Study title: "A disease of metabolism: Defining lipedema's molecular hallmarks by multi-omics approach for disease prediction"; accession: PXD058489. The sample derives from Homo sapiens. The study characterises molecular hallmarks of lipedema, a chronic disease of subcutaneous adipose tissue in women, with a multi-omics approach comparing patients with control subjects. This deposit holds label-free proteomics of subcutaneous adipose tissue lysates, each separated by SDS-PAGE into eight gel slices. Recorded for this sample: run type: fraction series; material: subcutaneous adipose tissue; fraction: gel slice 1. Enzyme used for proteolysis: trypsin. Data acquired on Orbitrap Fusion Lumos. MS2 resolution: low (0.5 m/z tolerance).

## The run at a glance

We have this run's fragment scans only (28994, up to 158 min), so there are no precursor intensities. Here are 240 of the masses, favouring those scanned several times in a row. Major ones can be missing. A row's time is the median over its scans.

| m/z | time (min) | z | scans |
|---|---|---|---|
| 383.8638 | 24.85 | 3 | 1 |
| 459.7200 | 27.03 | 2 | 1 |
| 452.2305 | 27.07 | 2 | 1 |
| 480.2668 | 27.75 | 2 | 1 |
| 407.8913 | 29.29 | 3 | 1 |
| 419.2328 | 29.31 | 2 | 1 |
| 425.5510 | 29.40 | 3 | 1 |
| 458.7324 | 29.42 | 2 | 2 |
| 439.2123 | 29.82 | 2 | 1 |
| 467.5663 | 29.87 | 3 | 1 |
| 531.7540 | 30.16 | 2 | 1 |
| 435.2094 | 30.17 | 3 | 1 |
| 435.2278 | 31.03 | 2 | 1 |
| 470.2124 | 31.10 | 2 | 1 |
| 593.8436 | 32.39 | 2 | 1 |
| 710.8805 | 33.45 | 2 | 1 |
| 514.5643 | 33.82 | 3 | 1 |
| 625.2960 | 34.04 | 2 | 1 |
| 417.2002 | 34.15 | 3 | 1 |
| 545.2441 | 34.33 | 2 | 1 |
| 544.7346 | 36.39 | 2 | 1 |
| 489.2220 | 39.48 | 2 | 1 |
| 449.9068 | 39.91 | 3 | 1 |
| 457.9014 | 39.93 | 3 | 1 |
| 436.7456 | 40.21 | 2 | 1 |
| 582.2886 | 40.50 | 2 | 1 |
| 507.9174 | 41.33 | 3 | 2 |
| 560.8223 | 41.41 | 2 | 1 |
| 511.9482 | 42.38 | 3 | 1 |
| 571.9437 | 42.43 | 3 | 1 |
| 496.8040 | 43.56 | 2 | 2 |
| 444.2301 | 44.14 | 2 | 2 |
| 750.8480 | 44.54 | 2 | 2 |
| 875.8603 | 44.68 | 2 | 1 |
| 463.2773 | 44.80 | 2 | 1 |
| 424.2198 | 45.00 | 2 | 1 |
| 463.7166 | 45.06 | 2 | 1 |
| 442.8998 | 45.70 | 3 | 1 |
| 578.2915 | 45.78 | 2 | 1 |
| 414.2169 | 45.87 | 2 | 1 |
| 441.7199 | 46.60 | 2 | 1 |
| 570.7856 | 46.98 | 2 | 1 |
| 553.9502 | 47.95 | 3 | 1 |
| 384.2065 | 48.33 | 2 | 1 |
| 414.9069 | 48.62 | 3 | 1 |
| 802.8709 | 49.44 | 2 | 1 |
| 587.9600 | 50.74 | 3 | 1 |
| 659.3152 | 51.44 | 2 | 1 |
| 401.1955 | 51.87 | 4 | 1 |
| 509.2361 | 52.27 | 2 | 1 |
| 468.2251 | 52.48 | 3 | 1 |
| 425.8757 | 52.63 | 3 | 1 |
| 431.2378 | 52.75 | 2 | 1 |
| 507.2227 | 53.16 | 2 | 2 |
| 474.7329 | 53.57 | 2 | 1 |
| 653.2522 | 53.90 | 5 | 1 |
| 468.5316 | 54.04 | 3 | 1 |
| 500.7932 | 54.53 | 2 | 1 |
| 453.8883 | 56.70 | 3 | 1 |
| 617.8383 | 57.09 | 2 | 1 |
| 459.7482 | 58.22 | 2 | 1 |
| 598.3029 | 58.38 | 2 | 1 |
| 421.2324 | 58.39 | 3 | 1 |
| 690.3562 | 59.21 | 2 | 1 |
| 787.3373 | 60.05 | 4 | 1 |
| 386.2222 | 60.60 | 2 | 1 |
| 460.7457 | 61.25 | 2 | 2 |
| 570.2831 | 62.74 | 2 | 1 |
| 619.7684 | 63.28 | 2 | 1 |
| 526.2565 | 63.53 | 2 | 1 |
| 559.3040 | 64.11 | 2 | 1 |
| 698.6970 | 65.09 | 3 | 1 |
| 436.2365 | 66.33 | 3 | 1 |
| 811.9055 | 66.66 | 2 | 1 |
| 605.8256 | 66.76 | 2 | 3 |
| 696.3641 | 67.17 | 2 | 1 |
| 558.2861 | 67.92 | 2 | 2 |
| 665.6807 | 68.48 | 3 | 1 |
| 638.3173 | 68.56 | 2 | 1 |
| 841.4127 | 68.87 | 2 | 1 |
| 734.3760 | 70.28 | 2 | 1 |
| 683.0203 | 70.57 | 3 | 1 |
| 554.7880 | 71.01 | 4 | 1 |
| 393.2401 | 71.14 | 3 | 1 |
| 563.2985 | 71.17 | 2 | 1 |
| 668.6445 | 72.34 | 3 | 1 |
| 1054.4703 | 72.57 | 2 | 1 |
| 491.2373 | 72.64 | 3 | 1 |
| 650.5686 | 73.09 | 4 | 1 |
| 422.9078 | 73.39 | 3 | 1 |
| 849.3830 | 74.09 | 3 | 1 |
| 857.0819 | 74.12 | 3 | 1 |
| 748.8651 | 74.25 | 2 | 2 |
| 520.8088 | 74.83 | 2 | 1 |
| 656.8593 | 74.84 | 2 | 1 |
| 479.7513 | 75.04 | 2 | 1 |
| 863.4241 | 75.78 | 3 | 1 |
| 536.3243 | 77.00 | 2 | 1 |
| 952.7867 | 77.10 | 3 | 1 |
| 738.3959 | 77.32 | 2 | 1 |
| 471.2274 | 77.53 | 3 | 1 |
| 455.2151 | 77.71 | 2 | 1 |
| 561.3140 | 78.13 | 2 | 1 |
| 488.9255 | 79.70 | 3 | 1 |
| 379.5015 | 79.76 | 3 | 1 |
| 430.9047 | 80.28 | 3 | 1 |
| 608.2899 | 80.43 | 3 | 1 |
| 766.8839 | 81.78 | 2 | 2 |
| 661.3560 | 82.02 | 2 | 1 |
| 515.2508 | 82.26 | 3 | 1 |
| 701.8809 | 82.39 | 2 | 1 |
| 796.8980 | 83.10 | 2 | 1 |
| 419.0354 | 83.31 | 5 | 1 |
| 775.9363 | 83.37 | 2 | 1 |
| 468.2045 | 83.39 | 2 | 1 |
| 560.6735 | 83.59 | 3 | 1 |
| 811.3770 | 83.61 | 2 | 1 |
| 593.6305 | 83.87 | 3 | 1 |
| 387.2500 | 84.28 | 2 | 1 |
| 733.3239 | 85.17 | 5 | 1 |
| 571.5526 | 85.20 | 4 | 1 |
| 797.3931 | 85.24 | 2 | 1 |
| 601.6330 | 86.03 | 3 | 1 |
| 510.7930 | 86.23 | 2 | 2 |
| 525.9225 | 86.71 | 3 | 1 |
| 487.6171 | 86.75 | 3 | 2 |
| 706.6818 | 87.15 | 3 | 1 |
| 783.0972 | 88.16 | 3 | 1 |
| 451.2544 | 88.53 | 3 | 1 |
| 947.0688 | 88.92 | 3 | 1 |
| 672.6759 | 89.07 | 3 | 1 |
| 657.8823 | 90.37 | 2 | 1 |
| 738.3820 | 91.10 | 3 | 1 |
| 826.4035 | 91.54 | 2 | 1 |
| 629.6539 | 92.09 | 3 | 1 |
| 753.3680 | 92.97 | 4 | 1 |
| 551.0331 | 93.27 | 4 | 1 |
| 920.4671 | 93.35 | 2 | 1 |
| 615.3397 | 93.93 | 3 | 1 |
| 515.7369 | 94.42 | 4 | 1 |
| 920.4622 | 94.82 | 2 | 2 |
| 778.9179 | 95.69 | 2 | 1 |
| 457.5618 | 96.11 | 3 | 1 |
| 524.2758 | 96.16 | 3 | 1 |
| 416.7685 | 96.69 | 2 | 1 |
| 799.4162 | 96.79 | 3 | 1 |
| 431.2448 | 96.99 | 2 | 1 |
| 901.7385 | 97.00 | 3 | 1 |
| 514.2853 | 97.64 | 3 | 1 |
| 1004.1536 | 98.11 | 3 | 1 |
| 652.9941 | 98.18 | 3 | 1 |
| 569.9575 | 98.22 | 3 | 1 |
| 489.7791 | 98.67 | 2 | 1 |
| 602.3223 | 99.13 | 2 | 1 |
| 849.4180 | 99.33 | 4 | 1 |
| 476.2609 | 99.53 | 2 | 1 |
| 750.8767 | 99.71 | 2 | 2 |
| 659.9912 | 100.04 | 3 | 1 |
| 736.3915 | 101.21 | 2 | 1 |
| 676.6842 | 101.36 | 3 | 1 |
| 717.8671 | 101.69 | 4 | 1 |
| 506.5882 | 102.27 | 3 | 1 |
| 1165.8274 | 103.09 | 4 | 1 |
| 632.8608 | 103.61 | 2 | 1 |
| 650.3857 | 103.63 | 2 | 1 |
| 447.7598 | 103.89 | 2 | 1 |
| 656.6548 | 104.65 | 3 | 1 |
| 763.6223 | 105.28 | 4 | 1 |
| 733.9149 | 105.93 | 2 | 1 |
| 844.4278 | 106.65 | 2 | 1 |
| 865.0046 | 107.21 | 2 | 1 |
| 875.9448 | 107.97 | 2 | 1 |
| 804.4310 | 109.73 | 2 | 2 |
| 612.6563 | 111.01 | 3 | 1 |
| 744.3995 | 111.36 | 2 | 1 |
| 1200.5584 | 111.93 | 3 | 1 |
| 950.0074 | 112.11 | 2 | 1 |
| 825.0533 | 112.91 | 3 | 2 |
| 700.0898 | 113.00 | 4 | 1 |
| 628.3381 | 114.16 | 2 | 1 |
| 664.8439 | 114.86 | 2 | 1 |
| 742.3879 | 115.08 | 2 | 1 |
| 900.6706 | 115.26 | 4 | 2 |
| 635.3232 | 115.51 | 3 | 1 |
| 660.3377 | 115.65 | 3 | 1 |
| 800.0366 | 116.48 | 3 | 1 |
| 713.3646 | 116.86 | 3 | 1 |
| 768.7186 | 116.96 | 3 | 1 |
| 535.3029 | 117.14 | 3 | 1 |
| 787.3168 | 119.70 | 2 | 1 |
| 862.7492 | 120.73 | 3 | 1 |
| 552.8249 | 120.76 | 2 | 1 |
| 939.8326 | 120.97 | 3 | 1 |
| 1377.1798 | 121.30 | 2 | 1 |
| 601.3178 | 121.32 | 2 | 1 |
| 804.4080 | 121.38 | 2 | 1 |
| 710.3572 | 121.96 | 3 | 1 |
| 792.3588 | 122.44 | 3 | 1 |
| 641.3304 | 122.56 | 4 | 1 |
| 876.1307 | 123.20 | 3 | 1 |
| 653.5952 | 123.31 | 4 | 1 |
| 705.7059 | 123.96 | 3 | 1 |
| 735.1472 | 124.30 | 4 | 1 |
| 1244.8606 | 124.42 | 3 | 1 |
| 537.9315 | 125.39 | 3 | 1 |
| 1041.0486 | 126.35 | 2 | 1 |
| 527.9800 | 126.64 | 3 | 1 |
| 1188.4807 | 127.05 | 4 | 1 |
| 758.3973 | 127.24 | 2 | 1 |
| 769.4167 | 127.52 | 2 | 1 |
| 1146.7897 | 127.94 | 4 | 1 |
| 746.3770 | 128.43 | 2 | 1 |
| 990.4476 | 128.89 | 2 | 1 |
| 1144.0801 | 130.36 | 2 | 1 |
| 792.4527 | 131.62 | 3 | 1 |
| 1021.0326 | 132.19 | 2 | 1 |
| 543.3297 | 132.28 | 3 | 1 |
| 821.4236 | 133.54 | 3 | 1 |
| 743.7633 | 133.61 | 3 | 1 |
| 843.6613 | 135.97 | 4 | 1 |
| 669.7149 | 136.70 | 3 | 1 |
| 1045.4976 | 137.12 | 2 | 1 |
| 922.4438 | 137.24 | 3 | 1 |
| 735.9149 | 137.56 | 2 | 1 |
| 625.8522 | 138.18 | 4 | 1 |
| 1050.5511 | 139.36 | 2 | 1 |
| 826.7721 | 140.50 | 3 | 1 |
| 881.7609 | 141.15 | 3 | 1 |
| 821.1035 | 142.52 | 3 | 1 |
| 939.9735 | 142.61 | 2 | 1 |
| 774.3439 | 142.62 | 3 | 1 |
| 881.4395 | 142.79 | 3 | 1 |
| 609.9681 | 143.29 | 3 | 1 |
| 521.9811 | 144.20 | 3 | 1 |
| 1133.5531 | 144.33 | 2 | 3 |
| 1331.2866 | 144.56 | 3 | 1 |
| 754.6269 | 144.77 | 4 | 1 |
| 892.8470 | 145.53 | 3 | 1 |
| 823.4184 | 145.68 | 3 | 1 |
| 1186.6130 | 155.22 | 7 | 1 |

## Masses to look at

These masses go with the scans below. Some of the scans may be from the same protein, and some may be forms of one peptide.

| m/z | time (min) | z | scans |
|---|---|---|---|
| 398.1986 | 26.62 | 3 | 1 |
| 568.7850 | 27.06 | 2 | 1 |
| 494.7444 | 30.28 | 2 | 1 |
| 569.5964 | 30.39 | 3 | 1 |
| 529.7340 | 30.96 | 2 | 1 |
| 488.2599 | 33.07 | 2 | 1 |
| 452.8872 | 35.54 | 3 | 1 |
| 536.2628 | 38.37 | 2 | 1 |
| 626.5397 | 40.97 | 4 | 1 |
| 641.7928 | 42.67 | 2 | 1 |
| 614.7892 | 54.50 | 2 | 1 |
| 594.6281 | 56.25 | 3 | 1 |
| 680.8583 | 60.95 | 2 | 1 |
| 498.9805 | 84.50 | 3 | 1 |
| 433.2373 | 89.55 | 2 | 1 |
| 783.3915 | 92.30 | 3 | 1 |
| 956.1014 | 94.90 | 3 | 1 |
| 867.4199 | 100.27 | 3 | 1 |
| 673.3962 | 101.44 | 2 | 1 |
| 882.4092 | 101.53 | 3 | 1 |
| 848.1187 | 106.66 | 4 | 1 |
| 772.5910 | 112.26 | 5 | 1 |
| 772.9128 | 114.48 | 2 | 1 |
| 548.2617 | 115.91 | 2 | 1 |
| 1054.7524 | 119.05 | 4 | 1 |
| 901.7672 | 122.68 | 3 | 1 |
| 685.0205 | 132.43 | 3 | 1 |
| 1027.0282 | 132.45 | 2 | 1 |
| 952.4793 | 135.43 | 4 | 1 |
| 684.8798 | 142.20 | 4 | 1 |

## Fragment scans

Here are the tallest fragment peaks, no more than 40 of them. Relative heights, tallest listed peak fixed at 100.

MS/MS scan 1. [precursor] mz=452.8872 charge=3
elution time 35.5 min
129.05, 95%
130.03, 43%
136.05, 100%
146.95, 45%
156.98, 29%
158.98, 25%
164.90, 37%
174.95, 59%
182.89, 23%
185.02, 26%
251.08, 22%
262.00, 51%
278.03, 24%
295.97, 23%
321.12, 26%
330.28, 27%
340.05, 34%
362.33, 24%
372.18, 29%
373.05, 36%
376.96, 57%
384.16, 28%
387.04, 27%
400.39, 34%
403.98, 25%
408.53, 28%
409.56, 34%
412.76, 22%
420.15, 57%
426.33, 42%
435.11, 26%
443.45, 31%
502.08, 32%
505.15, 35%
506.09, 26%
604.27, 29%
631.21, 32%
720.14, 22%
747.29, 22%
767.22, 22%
Ranked matches: {"M[Oxidation]QQSVYVKDDK": "confident, 99%"}
Source protein: Kinectin (KTN1, Q86UP2)
Peak identities: imm(Y) = 136.05, y1-18 = 129.05, y3 or b6^2+ = 376.96, y2 = 262.00, y1 = 146.95, y4 = 505.15, y5 = 604.27, y6^2+ = 384.16, b3-17 = 387.04, b3 or y10^3+ = 403.98, b5^2+ = 295.97, y6 = 767.22

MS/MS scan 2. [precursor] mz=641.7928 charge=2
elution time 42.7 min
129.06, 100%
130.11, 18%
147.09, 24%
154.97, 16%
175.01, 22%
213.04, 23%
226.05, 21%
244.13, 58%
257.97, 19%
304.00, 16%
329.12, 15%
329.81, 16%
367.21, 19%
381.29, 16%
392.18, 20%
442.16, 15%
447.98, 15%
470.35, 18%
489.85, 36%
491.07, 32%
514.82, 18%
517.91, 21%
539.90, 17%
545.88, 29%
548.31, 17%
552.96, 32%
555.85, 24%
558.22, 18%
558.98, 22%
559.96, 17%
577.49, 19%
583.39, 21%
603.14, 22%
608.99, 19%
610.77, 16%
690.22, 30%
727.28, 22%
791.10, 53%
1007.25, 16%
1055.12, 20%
Ranked matches: {"SSTSETSLGEER": "confident, 99%"}
Source protein: WD repeat-containing protein 81 (WDR81, Q562E7)
Peak identities: y7 = 791.10, y4 = 489.85, y6 = 690.22, a2 = 147.09, y5 = 603.14, y1 or b2 = 175.01, b3-18 = 257.97, y9 = 1007.25, y2 = 304.00

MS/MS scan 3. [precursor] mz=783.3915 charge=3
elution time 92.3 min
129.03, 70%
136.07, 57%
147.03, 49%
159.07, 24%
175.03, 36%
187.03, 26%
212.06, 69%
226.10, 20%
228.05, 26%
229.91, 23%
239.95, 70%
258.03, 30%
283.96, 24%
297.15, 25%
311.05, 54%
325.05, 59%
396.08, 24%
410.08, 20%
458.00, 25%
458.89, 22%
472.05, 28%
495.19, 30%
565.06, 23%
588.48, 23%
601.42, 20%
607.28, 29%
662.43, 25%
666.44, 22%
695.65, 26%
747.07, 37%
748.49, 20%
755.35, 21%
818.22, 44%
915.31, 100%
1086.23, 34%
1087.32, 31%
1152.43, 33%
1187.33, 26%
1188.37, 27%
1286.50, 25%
Ranked matches: {"EQAPNLVYM[Oxidation]VTGNPASDEIKR": "probable, 90%"}
Source protein: von Willebrand factor (VWF, P04275)
Peak identities: y8 or b8 = 915.31, b2-18 = 239.95, imm(Y) = 136.07, b3-18 = 311.05, y7 = 818.22, y6 = 747.07, y1 = 175.03, y10 = 1086.23, b2 = 258.03, y11 = 1187.33, y12 = 1286.50, y8^2+ or b8^2+ = 458.00, a2 = 229.91, y7^2+ = 410.08

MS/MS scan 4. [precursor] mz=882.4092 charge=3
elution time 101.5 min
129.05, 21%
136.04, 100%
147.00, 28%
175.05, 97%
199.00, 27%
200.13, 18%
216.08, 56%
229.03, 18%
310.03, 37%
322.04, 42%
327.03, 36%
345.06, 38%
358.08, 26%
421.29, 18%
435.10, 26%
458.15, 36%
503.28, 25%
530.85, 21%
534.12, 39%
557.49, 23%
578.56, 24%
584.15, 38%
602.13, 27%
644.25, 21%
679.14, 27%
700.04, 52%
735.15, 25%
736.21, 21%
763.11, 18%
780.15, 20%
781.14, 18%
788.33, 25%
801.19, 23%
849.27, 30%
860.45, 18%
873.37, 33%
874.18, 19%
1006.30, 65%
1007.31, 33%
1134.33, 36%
Ranked matches: none found

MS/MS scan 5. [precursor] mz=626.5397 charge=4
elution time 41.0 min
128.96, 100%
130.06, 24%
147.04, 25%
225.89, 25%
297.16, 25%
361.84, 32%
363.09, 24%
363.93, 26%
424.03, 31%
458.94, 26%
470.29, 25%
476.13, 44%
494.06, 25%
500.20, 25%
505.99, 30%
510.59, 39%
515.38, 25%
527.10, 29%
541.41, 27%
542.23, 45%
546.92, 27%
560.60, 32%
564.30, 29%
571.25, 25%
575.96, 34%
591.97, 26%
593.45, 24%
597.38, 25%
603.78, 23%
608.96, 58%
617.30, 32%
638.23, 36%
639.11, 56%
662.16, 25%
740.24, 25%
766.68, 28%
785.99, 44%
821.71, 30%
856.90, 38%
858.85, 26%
Ranked matches: {"AAM[Oxidation]KEDAKPSKDNEDAFYNSQK": "probable, 90%"}
Source protein: TBC1 domain family member 4 (TBC1D4, O60343)
Peak identities: y5 = 639.11, y6 = 785.99, y4 = 476.13, y3 = 361.84, y14^2+ = 821.71, b14^2+ = 766.68, b5 = 546.92, y4-17 = 458.94, y1 = 147.04, b6 = 662.16

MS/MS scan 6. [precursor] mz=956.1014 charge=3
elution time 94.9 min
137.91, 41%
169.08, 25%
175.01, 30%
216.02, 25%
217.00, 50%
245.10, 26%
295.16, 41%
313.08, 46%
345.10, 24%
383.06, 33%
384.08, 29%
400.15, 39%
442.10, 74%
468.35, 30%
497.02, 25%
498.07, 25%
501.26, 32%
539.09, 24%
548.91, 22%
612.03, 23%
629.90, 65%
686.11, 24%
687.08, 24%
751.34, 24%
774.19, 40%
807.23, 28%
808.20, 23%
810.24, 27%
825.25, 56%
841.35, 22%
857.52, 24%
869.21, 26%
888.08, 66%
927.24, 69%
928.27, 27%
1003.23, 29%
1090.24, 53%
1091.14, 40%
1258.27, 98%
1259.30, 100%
Ranked matches: {"SKS[Phospho]EANLIPSQEPFPASDNSGETPQR": "possible, 60%", "S[Phospho]KSEANLIPSQEPFPASDNSGETPQR": "unlikely, 20%"}
Too few site-determining ions to place the modification firmly.
Source protein: Acetyl-CoA carboxylase 2 (ACACB, O00763)
Peak identities (first sequence): y12 = 1258.27, y25^3+ = 927.24, y8 = 888.08, y5 or y12^2+ = 629.90, b8-98 = 825.25, y10 = 1090.24, y10 isotope = 1091.14, y7 = 774.19, y3 = 400.15, b3 = 383.06, y4 = 501.26, y1 = 175.01, y9 = 1003.23, y15-18^2+ = 807.23, b7 = 810.24, b2 = 216.02, y5-18 = 612.03

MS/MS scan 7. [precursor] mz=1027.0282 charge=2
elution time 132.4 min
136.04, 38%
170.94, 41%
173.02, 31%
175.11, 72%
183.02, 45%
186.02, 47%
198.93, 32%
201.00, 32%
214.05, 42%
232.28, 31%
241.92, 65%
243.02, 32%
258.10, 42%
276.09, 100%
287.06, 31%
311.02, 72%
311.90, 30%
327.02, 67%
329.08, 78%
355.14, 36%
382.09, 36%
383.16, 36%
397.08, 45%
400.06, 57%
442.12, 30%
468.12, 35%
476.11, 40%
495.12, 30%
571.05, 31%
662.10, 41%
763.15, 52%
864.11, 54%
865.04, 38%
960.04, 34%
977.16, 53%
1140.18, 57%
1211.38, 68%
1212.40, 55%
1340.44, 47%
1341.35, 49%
Ranked matches: {"ASLGALSLEAYLTTGEAETR": "confident, 99%"}
Source protein: Acetyl-CoA carboxylase 2 (ACACB, O00763)
Peak identities: y2 = 276.09, b4 = 329.08, y1 = 175.11, b4-18 = 311.02, y11 = 1211.38, b5 = 400.06, y10 = 1140.18, y11 isotope = 1212.40, y8 = 864.11, y9 = 977.16, y7 = 763.15, y12 isotope = 1341.35, y12 = 1340.44, y6 = 662.10, y4 = 476.11, y8 isotope = 865.04, imm(Y) = 136.04, b5-18 = 382.09, b6-18 = 495.12

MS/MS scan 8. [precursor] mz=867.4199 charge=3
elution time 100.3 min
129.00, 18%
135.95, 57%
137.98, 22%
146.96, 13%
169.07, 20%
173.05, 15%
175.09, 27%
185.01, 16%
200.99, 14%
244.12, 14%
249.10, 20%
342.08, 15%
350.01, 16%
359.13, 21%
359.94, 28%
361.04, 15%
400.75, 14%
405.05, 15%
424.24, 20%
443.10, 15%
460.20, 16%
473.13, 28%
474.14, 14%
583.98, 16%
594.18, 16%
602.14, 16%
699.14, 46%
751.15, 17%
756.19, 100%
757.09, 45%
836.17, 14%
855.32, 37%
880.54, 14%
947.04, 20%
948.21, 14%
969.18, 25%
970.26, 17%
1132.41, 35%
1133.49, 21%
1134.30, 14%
Ranked matches: {"LYQAM[Oxidation]QPVYTSGIYNVGPENPSR": "confident, 99%"}
Source protein: Tensin-3 (TNS3, Q68CZ2)
Peak identities: y7 = 756.19, imm(Y) = 135.95, y6 = 699.14, y7 isotope = 757.09, y8 = 855.32, y10 = 1132.41, y4 = 473.13, y1 = 175.09, y9 = 969.18, y10 isotope = 1133.49, y3 = 359.13, a2 = 249.10, y9 isotope = 970.26, b6 = 751.15, y6^2+ = 350.01, y5 = 602.14, b3 = 405.05, y3-17 = 342.08

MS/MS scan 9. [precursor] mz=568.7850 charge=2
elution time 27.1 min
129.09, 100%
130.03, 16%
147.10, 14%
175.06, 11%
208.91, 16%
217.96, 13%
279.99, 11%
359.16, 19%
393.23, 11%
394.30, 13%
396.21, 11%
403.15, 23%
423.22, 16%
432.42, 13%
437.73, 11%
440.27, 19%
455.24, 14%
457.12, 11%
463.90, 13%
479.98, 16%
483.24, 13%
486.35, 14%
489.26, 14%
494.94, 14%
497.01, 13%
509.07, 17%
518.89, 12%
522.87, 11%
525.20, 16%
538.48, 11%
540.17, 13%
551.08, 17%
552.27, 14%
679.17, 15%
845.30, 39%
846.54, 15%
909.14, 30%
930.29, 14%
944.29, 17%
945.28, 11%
Ranked matches: {"KVTEM[Oxidation]EGQAK": "confident, 99%"}
Source protein: Uveal autoantigen with coiled-coil domains and ankyrin repeats (UACA, Q9BZF9)
Peak identities: y1-18 = 129.09, y8 = 909.14, y4 = 403.15, b4-18 = 440.27, y6 = 679.17, y1 = 147.10, y8^2+ = 455.24, y2 = 217.96

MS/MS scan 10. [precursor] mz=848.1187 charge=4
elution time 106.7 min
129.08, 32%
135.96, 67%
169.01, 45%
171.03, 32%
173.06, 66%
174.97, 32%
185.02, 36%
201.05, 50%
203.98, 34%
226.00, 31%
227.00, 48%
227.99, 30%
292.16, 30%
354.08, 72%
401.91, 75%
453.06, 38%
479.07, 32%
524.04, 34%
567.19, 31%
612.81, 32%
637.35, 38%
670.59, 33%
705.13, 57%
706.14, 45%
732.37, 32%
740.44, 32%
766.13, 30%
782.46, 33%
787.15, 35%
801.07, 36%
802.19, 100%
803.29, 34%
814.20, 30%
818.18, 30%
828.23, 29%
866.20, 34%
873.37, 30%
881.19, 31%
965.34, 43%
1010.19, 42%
Ranked matches: {"TDHVALEDEMDADPSFHDSFEQAPPEFQGK": "probable, 90%"}
Source protein: ABC-type organic anion transporter ABCA8 (ABCA8, O94911)
Peak identities: y7 = 802.19, b3 = 354.08, y6 = 705.13, b4^2+ = 227.00, b9 = 1010.19, b4 = 453.06, y2 = 203.98, b5 = 524.04, y7 isotope = 803.29, y4 = 479.07, b8 = 881.19, b7 = 766.13, b15^2+ = 814.20, y8 = 873.37

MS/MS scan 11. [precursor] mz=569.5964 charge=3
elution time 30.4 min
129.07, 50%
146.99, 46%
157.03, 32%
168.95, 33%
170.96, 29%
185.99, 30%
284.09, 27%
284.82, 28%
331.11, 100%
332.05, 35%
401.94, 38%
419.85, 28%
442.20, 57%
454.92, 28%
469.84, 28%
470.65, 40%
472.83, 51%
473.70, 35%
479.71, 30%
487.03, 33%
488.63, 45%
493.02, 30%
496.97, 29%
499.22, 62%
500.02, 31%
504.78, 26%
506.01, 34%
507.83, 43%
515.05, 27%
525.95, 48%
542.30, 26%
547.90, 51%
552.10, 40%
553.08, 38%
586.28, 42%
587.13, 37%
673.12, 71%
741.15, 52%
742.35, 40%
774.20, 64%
Ranked matches: {"GKAESSEDETSSPAPSK": "confident, 99%"}
Source protein: Rab-interacting lysosomal protein (RILP, Q96NA2)
Peak identities: y3 = 331.11, y7 = 673.12, y8 = 774.20, y5 = 499.22, b3^2+ or y1-18 = 129.07, y1 = 146.99, y6 = 586.28, y4 = 401.94, b2 = 185.99, b6-18 = 542.30

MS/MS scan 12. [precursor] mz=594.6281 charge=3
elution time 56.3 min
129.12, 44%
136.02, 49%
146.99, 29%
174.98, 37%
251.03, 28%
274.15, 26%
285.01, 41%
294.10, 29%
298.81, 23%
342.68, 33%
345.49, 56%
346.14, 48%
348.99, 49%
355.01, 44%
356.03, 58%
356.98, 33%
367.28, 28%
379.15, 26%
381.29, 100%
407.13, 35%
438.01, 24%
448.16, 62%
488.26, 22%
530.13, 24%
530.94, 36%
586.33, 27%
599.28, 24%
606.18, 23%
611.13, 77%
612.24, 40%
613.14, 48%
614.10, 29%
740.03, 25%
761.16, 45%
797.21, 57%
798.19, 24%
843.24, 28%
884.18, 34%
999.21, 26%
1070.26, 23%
Ranked matches: none found

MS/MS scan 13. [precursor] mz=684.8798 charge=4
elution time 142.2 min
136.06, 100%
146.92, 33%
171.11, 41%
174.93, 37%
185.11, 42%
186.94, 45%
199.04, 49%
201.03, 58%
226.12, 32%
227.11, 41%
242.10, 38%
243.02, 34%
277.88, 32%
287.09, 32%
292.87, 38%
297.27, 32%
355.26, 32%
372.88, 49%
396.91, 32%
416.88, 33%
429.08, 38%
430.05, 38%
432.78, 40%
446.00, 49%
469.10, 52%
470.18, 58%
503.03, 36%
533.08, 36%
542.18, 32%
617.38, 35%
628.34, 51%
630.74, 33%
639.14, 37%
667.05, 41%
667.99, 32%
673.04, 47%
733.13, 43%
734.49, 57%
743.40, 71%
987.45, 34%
Ranked matches: {"KIIPNHELVGELAALYLESISPSSR": "probable, 90%"}
Source protein: WD repeat-containing protein 81 (WDR81, Q562E7)
Peak identities: imm(Y) = 136.06, b14^2+ = 743.40, y4 = 446.00, y7 = 733.13, b2 = 242.10, y1 = 174.93, y5 = 533.08, b3 = 355.26

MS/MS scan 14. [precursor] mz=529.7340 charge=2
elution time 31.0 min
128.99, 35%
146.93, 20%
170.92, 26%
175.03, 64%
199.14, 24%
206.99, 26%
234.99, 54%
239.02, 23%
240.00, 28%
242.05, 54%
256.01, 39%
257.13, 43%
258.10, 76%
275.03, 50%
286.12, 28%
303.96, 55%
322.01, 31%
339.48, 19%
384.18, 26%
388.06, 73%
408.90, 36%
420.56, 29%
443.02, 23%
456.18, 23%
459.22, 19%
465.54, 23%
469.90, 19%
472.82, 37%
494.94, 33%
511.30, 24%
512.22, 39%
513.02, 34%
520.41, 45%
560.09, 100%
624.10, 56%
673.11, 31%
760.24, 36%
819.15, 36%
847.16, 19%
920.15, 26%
Ranked matches: {"M[Oxidation]SSLSQSM[Oxidation]R": "confident, 99%"}
Source protein: Uveal autoantigen with coiled-coil domains and ankyrin repeats (UACA, Q9BZF9)
Peak identities: y1 = 175.03, y5 = 624.10, b3-18 or y2-18 = 303.96, b2 = 234.99, parent-18^2+ = 520.41, y2 or b3 = 322.01, a2 = 206.99, y8^2+ = 456.18

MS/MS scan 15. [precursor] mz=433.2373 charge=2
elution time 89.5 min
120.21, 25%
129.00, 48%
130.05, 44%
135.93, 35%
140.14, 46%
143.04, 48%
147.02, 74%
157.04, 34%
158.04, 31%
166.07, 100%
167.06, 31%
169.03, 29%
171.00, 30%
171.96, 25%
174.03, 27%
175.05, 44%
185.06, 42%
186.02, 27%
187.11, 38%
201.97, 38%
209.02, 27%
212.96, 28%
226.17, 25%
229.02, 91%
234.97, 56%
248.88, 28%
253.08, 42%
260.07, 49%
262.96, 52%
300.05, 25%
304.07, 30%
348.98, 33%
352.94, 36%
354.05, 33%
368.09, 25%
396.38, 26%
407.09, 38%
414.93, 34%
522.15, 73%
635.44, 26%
Ranked matches: {"ETIDFLK": "confident, 99%"}
Source protein: Neuron navigator 1 (NAV1, Q8NEY1)
Peak identities: y1 = 147.02, y4 = 522.15, y2 = 260.07, y1-18 = 129.00, y3 = 407.09, b2-18 = 212.96, y5 = 635.44, imm(F) = 120.21

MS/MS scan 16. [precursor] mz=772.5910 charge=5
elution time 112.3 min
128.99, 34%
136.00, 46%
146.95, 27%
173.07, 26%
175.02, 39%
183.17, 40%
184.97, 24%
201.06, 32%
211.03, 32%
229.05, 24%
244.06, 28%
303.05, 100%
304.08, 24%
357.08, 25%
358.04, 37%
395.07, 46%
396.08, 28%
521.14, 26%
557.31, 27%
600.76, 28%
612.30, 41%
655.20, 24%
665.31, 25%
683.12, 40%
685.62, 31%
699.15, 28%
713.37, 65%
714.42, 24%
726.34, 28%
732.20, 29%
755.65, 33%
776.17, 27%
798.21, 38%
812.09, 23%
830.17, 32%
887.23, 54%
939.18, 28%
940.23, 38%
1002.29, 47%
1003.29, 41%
Ranked matches: {"QKTENVFVDEPLIHATTYIPLM[Oxidation]DNADSSPVVDKR": "probable, 90%"}
Source protein: Kinectin (KTN1, Q86UP2)
Peak identities: y2 = 303.05, y6 = 713.37, y8 = 887.23, y9 = 1002.29, imm(Y) = 136.00, y1 = 175.02, b3 = 358.04, b2^2+ = 128.99, y15^2+ or b7-17 = 830.17, b4^2+ = 244.06, y6^2+ = 357.08, y6 isotope = 714.42, a2 = 229.05

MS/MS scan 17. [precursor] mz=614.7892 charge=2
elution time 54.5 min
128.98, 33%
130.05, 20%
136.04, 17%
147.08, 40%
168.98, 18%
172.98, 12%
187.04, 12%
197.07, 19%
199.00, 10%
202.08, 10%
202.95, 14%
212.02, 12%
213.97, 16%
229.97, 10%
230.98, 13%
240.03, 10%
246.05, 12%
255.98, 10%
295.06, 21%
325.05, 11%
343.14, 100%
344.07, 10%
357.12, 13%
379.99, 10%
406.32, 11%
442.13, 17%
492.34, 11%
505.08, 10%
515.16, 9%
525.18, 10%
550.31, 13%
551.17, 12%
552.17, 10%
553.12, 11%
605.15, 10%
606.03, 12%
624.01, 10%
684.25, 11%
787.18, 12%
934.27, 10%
Ranked matches: {"M[Oxidation]M[Oxidation]SNQYVPVK": "confident, 99%"}
Source protein: Uveal autoantigen with coiled-coil domains and ankyrin repeats (UACA, Q9BZF9)
Peak identities: y3 = 343.14, y1 = 147.08, y1-18 = 128.98, b2 = 295.06, y4 = 442.13, imm(Y) = 136.04, b6 = 787.18, y2 = 246.05, y3-18 = 325.05, b5 = 624.01, y8 = 934.27, y5 = 605.15

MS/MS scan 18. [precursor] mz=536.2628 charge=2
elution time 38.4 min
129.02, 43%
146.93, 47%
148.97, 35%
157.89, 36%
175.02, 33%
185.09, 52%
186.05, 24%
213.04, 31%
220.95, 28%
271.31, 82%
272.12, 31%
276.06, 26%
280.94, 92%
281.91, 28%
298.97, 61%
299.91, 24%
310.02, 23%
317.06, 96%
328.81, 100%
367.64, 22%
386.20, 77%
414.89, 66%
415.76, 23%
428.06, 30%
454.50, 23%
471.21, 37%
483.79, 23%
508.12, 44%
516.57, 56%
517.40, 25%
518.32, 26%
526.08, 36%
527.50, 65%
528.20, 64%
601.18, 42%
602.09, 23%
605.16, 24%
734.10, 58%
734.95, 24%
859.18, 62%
Ranked matches: {"AASPGSGSANPR": "probable, 90%"}
Source protein: CREB-regulated transcription coactivator 3 (CRTC3, Q6UUV7)
Peak identities: y3 = 386.20, parent-18^2+ = 527.50, b7 = 528.20, y6 = 601.18, b6 = 471.21, y1 = 175.02

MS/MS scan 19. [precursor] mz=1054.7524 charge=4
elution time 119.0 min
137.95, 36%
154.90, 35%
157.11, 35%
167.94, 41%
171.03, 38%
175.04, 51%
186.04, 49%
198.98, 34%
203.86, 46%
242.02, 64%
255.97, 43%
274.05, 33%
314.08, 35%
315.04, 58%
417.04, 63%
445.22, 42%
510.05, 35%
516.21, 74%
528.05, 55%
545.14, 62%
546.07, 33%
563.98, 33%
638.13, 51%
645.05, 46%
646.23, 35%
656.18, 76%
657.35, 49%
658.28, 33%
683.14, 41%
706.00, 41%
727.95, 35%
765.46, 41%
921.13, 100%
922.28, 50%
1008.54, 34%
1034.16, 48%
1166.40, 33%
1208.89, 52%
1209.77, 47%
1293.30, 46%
Ranked matches: {"TPFVTHPGYDTGN[Deamidated]GIQLPGTSGQQPSVGQQMIFEEHGFR": "likely, 70%"}
Source protein: Fibronectin (FN1, P02751), if the peptide is right
Peak identities: y7 = 921.13, y4 = 516.21, y22^2+ = 1208.89, y1 = 175.04, y7 isotope = 922.28, y8 = 1034.16, y5 = 645.05, y10 = 1293.30, b4 = 445.22, b6 = 683.14, a2 = 171.03, b2 = 198.98

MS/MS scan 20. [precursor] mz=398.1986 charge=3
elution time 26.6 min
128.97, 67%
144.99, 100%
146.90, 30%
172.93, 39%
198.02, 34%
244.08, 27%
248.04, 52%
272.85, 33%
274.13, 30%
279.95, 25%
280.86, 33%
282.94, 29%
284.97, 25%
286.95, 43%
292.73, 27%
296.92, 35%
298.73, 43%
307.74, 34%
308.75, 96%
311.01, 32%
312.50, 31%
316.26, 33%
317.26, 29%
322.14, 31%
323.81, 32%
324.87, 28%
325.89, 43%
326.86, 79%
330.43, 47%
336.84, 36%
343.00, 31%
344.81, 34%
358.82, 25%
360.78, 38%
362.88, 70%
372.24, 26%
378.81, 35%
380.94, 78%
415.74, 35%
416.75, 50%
Ranked matches: {"TAASGAAGDKDTK": "probable, 90%"}
Source protein: Cytoskeleton-associated protein 5 (CKAP5, Q14008)
Peak identities: a2 = 144.99, y3 = 362.88, y2 = 248.04, b2 = 172.93, b10^2+ = 415.74, y1 = 146.90, b3 = 244.08, b8-18^2+ = 284.97

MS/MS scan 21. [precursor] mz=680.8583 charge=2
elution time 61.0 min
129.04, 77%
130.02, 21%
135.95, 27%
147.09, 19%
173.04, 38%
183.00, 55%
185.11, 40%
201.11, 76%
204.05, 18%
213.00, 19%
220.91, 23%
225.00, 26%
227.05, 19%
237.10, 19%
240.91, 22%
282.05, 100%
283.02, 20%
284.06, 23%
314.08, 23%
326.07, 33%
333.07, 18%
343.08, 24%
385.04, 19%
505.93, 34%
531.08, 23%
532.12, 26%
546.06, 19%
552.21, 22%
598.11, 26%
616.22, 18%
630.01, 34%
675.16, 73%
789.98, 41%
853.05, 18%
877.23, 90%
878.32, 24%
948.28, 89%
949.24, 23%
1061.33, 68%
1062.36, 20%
Ranked matches: {"VTVLASDGSSTPAR": "confident, 99%"}
Source protein: Protocadherin-9 (PCDH9, Q9HC56)
Peak identities: b3-18 = 282.05, y9 = 877.23, y10 = 948.28, b2 = 201.11, y7 = 675.16, y11 = 1061.33, b2-18 = 183.00, a2 = 173.04, y3-17 = 326.07, y3 = 343.08, y9 isotope = 878.32, y5 = 531.08, y10 isotope = 949.24, y11 isotope = 1062.36, a4 = 385.04

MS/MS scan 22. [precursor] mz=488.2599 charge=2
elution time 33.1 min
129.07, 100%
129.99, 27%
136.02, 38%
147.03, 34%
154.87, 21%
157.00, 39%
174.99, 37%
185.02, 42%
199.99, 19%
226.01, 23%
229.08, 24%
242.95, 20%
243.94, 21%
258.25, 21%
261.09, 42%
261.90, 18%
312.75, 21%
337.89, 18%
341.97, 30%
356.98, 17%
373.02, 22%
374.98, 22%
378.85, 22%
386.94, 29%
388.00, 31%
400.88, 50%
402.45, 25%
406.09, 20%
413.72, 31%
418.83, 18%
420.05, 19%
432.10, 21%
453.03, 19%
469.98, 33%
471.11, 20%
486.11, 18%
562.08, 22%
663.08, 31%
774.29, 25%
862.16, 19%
Ranked matches: {"LAQTSDVNK": "probable, 90%"}
Source protein: Rho GTPase-activating protein 17 (ARHGAP17, Q68EM7)
Peak identities: y1-18 = 129.07, b2 = 185.02, y2 = 261.09, a2 = 157.00, y1 = 147.03, y6 = 663.08, y3-18 = 341.97, y7-17 = 774.29, y5 = 562.08, y2-17 = 243.94, y2-18 = 242.95, y8 = 862.16

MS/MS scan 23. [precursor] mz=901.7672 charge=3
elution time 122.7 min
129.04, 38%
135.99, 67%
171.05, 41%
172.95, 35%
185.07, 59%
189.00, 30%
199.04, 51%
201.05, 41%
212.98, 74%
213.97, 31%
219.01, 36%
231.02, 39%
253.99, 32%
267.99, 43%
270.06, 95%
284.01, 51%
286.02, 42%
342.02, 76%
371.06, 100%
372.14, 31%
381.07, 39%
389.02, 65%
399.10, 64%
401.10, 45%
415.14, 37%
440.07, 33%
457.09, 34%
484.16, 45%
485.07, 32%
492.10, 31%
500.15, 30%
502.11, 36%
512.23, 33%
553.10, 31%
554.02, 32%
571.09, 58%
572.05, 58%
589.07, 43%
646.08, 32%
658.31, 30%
Ranked matches: {"TPSLLEQEVKPSTELEYLGPDEND": "probable, 90%"}
Source protein: Solute carrier family 2, facilitated glucose transporter member 4 (SLC2A4, P14672)
Peak identities: imm(Y) = 135.99, b4 = 399.10, b2 = 199.04, y5 = 589.07, b3 = 286.02, a2 = 171.05, b5 = 512.23, y6 = 646.08, y4 = 492.10

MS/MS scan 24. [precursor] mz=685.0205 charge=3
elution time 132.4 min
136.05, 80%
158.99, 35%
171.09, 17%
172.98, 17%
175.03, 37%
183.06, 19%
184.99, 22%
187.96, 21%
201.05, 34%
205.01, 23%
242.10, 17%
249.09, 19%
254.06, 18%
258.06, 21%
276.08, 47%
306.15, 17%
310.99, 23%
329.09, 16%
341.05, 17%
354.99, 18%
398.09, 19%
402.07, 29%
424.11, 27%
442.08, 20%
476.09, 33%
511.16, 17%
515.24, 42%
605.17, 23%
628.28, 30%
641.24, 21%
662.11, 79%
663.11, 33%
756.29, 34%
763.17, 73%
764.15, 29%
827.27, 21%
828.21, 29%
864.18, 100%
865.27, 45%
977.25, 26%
Same neutral mass as scan 7, in a different charge state and at about the same time. The peaks in common include that scan's b4, y1, y2, y4, y6, y7, y8 and y9.
Ranked matches: {"ASLGALSLEAYLTTGEAETR": "confident, 99%"}
Source protein: Acetyl-CoA carboxylase 2 (ACACB, O00763)
Peak identities: y8 = 864.18, imm(Y) = 136.05, y6 = 662.11, y7 = 763.17, y2 = 276.08, y8 isotope = 865.27, y1 = 175.03, b2 = 158.99, y6 isotope = 663.11, y4 = 476.09, y7 isotope = 764.15, y9 = 977.25, y5 = 605.17, b4-18 = 310.99, y15^2+ = 827.27, y2-18 = 258.06, b3-18 = 254.06, b4 = 329.09

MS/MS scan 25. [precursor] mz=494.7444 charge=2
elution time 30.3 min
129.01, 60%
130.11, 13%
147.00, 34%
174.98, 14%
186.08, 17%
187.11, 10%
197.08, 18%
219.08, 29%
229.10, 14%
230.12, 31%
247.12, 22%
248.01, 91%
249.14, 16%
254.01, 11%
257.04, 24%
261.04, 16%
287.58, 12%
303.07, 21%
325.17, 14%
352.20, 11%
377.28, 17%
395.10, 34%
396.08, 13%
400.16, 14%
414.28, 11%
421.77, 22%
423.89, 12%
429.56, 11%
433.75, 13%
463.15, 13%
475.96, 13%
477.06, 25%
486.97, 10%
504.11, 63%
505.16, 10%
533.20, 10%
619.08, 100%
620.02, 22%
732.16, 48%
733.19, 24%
Ranked matches: {"AGQLDSNQR": "confident, 99%"}
Source protein: Neuron navigator 1 (NAV1, Q8NEY1)
Peak identities: y5 = 619.08, y4 = 504.11, b2 = 129.01, y6 = 732.16, b3 = 257.04, y6 isotope = 733.19, y5 isotope = 620.02, y2 = 303.07, y1 = 174.98, a3 = 229.10, y4 isotope = 505.16

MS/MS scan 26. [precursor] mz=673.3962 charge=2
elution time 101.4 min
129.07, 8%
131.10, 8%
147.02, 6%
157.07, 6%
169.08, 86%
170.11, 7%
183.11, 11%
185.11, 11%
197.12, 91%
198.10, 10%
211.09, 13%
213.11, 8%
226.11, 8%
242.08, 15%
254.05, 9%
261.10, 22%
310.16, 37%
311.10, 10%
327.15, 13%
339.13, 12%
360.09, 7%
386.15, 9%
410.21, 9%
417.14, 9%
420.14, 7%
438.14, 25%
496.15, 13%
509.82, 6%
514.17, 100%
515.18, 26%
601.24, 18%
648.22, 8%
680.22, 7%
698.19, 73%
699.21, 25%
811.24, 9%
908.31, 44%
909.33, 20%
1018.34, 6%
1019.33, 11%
Ranked matches: {"VLPKLFESREK": "probable, 95%"}
Source protein: Cytoskeleton-associated protein 5 (CKAP5, Q14008)
Peak identities: b6 = 698.19, y7 = 908.31, b3 = 310.16, b4 = 438.14, b6 isotope = 699.21, y7 isotope = 909.33, a2 = 185.11, y8-17 = 1019.33, a4 = 410.21, b2 = 213.11, y1-18 = 129.07, y5 = 648.22, b6-18 = 680.22, b4-18 = 420.14, y8-18^2+ = 509.82, y8-18 = 1018.34, y1 = 147.02

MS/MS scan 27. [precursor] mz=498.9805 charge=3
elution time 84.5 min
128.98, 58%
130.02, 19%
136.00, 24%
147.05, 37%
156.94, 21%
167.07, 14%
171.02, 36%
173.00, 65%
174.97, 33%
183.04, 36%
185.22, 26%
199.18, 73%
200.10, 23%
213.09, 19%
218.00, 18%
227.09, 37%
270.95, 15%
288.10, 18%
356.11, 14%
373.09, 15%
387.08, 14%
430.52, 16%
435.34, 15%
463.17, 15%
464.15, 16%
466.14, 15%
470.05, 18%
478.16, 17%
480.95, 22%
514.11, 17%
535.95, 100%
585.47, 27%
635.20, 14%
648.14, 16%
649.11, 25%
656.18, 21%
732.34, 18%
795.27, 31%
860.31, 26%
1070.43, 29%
Ranked matches: {"IIVVPLKENSALAK": "confident, 99%"}
Source protein: Kinesin-like protein KIF13A (KIF13A, Q9H1H9)
Peak identities: y10^2+ = 535.95, a2 = 199.18, y1-18 = 128.98, b2 = 227.09, y1 = 147.05, y10 = 1070.43, y11^2+ = 585.47, y8 = 860.31, b4^2+ = 213.09, y2 = 218.00, y7 = 732.34, y9-18^2+ = 478.16, y8^2+ = 430.52, b6 or y12^2+ = 635.20

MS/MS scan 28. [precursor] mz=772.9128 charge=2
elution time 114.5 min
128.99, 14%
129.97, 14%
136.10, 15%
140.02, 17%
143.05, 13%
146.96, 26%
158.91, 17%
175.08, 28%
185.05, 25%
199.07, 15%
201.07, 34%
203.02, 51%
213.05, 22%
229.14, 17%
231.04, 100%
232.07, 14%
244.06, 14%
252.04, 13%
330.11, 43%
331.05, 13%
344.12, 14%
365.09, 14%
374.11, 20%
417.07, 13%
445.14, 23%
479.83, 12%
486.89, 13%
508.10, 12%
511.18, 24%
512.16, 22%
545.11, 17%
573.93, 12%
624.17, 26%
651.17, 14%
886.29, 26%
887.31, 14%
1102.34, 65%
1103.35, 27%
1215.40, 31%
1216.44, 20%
Ranked matches: {"TEVLSEDLLQIER": "confident, 99%"}
Source protein: Rho GTPase-activating protein 17 (ARHGAP17, Q68EM7)
Peak identities: b2 = 231.04, y9 = 1102.34, a2 = 203.02, b3 = 330.11, y10 = 1215.40, y1 = 175.08, y9 isotope = 1103.35, y7 = 886.29, b2-18 = 213.05, y10 isotope = 1216.44, y4 = 545.11, y3 = 417.07, y8^2+ = 508.10

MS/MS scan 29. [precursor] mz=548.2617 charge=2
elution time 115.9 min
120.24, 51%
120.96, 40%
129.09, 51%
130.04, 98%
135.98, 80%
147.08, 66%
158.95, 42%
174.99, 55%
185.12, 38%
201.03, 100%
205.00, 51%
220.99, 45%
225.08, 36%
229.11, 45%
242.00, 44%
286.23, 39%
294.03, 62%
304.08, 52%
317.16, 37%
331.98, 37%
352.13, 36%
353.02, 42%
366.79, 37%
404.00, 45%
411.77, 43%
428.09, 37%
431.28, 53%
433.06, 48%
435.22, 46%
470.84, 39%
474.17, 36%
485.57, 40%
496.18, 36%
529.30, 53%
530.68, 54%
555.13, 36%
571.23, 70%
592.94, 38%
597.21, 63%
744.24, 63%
Ranked matches: {"FGFFTSDFK": "confident, 99%"}
Source protein: Beta-klotho (KLB, Q86Z14)
Peak identities: y1 = 147.08, y6 = 744.24, y5 = 597.21, y2 = 294.03, b2 = 205.00, y4 = 496.18, b3 = 352.13

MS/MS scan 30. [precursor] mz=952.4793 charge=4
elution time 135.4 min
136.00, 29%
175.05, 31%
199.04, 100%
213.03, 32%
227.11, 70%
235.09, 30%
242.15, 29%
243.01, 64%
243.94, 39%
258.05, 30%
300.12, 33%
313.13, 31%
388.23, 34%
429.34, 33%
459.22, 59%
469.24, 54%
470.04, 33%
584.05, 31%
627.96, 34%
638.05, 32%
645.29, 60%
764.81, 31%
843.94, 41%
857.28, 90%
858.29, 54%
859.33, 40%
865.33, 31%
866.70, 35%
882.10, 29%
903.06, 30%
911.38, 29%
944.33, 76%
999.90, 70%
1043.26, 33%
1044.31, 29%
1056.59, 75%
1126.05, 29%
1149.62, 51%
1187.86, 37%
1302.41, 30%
Ranked matches: {"LILELDPTFEPIPTHM[Oxidation]NALGSQAN[Deamidated]GSVSPDSVGGGLR": "likely, 80%", "LILELDPTFEPIPTHM[Oxidation]N[Deamidated]ALGSQANGSVSPDSVGGGLR": "unlikely, 5%"}
Source protein: Tensin-3 (TNS3, Q68CZ2)
Peak identities (first sequence): a2 = 199.04, y9 = 857.28, y10 = 944.33, b2 = 227.11, y7 = 645.29, y5 = 459.22, y9 isotope = 858.29, b4 = 469.24, y9^2+ = 429.34, y11 = 1043.26, y1 = 175.05, y14 = 1302.41

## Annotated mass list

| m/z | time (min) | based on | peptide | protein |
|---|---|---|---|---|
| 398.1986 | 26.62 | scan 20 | TAASGAAGDKDTK | CKAP5 |
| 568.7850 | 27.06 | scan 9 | KVTEM[Oxidation]EGQAK | UACA |
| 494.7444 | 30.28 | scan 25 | AGQLDSNQR | NAV1 |
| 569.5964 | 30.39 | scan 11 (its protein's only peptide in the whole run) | GKAESSEDETSSPAPSK | RILP (rests on one peptide) |
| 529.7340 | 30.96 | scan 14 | M[Oxidation]SSLSQSM[Oxidation]R | UACA |
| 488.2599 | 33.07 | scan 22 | LAQTSDVNK | ARHGAP17 |
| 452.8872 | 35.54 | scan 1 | M[Oxidation]QQSVYVKDDK | KTN1 |
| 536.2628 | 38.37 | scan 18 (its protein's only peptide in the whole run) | AASPGSGSANPR | CRTC3 (rests on one peptide) |
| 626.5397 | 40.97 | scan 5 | AAM[Oxidation]KEDAKPSKDNEDAFYNSQK | TBC1D4 |
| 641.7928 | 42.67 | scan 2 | SSTSETSLGEER | WDR81 |
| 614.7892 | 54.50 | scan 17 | M[Oxidation]M[Oxidation]SNQYVPVK | UACA |
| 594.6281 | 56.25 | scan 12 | not assigned | - |
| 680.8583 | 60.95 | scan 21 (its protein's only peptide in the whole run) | VTVLASDGSSTPAR | PCDH9 (rests on one peptide) |
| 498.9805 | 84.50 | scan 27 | IIVVPLKENSALAK | KIF13A |
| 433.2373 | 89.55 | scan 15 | ETIDFLK | NAV1 |
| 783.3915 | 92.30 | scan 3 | EQAPNLVYM[Oxidation]VTGNPASDEIKR | VWF |
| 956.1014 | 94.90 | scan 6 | SKS[Phospho]EANLIPSQEPFPASDNSGETPQR (site uncertain) | ACACB |
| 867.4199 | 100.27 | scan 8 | LYQAM[Oxidation]QPVYTSGIYNVGPENPSR | TNS3 |
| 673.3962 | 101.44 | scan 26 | VLPKLFESREK | CKAP5 |
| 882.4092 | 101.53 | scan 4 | not assigned | - |
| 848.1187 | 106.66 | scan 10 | TDHVALEDEMDADPSFHDSFEQAPPEFQGK | ABCA8 |
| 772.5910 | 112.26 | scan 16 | QKTENVFVDEPLIHATTYIPLM[Oxidation]DNADSSPVVDKR | KTN1 |
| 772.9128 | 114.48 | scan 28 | TEVLSEDLLQIER | ARHGAP17 |
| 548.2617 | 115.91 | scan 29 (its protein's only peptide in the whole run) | FGFFTSDFK | KLB (rests on one peptide) |
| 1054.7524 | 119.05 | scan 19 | TPFVTHPGYDTGN[Deamidated]GIQLPGTSGQQPSVGQQMIFEEHGFR (uncertain) | FN1, if the peptide is right |
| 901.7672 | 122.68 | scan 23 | TPSLLEQEVKPSTELEYLGPDEND | SLC2A4 |
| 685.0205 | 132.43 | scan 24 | ASLGALSLEAYLTTGEAETR | ACACB |
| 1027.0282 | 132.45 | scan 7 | ASLGALSLEAYLTTGEAETR | ACACB |
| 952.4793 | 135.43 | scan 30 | LILELDPTFEPIPTHM[Oxidation]NALGSQAN[Deamidated]GSVSPDSVGGGLR (uncertain) | TNS3 |
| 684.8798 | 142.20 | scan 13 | KIIPNHELVGELAALYLESISPSSR | WDR81 |

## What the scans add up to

- Scans 1 and 16: 2 peptides of Kinectin (KTN1, Q86UP2). These scans cover residues 216-249 and 671-681 of its 1357 residues.
- Scans 2 and 13: 2 peptides of WD repeat-containing protein 81 (WDR81, Q562E7). These scans cover residues 1112-1123 and 1502-1526 of its 1941 residues.
- Scans 6, 7 and 24: 2 peptides of Acetyl-CoA carboxylase 2 (ACACB, O00763). These scans cover residues 35-60 and 194-213 of its 2458 residues.
- Scans 8 and 30: 2 peptides of Tensin-3 (TNS3, Q68CZ2). These scans cover residues 203-225 and 705-741 of its 1445 residues.
- Scans 9, 14 and 17: 3 peptides of Uveal autoantigen with coiled-coil domains and ankyrin repeats (UACA, Q9BZF9). These scans cover residues 608-617, 854-863 and 932-940 of its 1416 residues.
- Scans 15 and 25: 2 peptides of Neuron navigator 1 (NAV1, Q8NEY1). These scans cover residues 930-938 and 1144-1150 of its 1877 residues.
- Scans 20 and 26: 2 peptides of Cytoskeleton-associated protein 5 (CKAP5, Q14008). These scans cover residues 168-178 and 521-533 of its 2032 residues.
- Scans 22 and 28: 2 peptides of Rho GTPase-activating protein 17 (ARHGAP17, Q68EM7). These scans cover residues 22-34 and 385-393 of its 881 residues.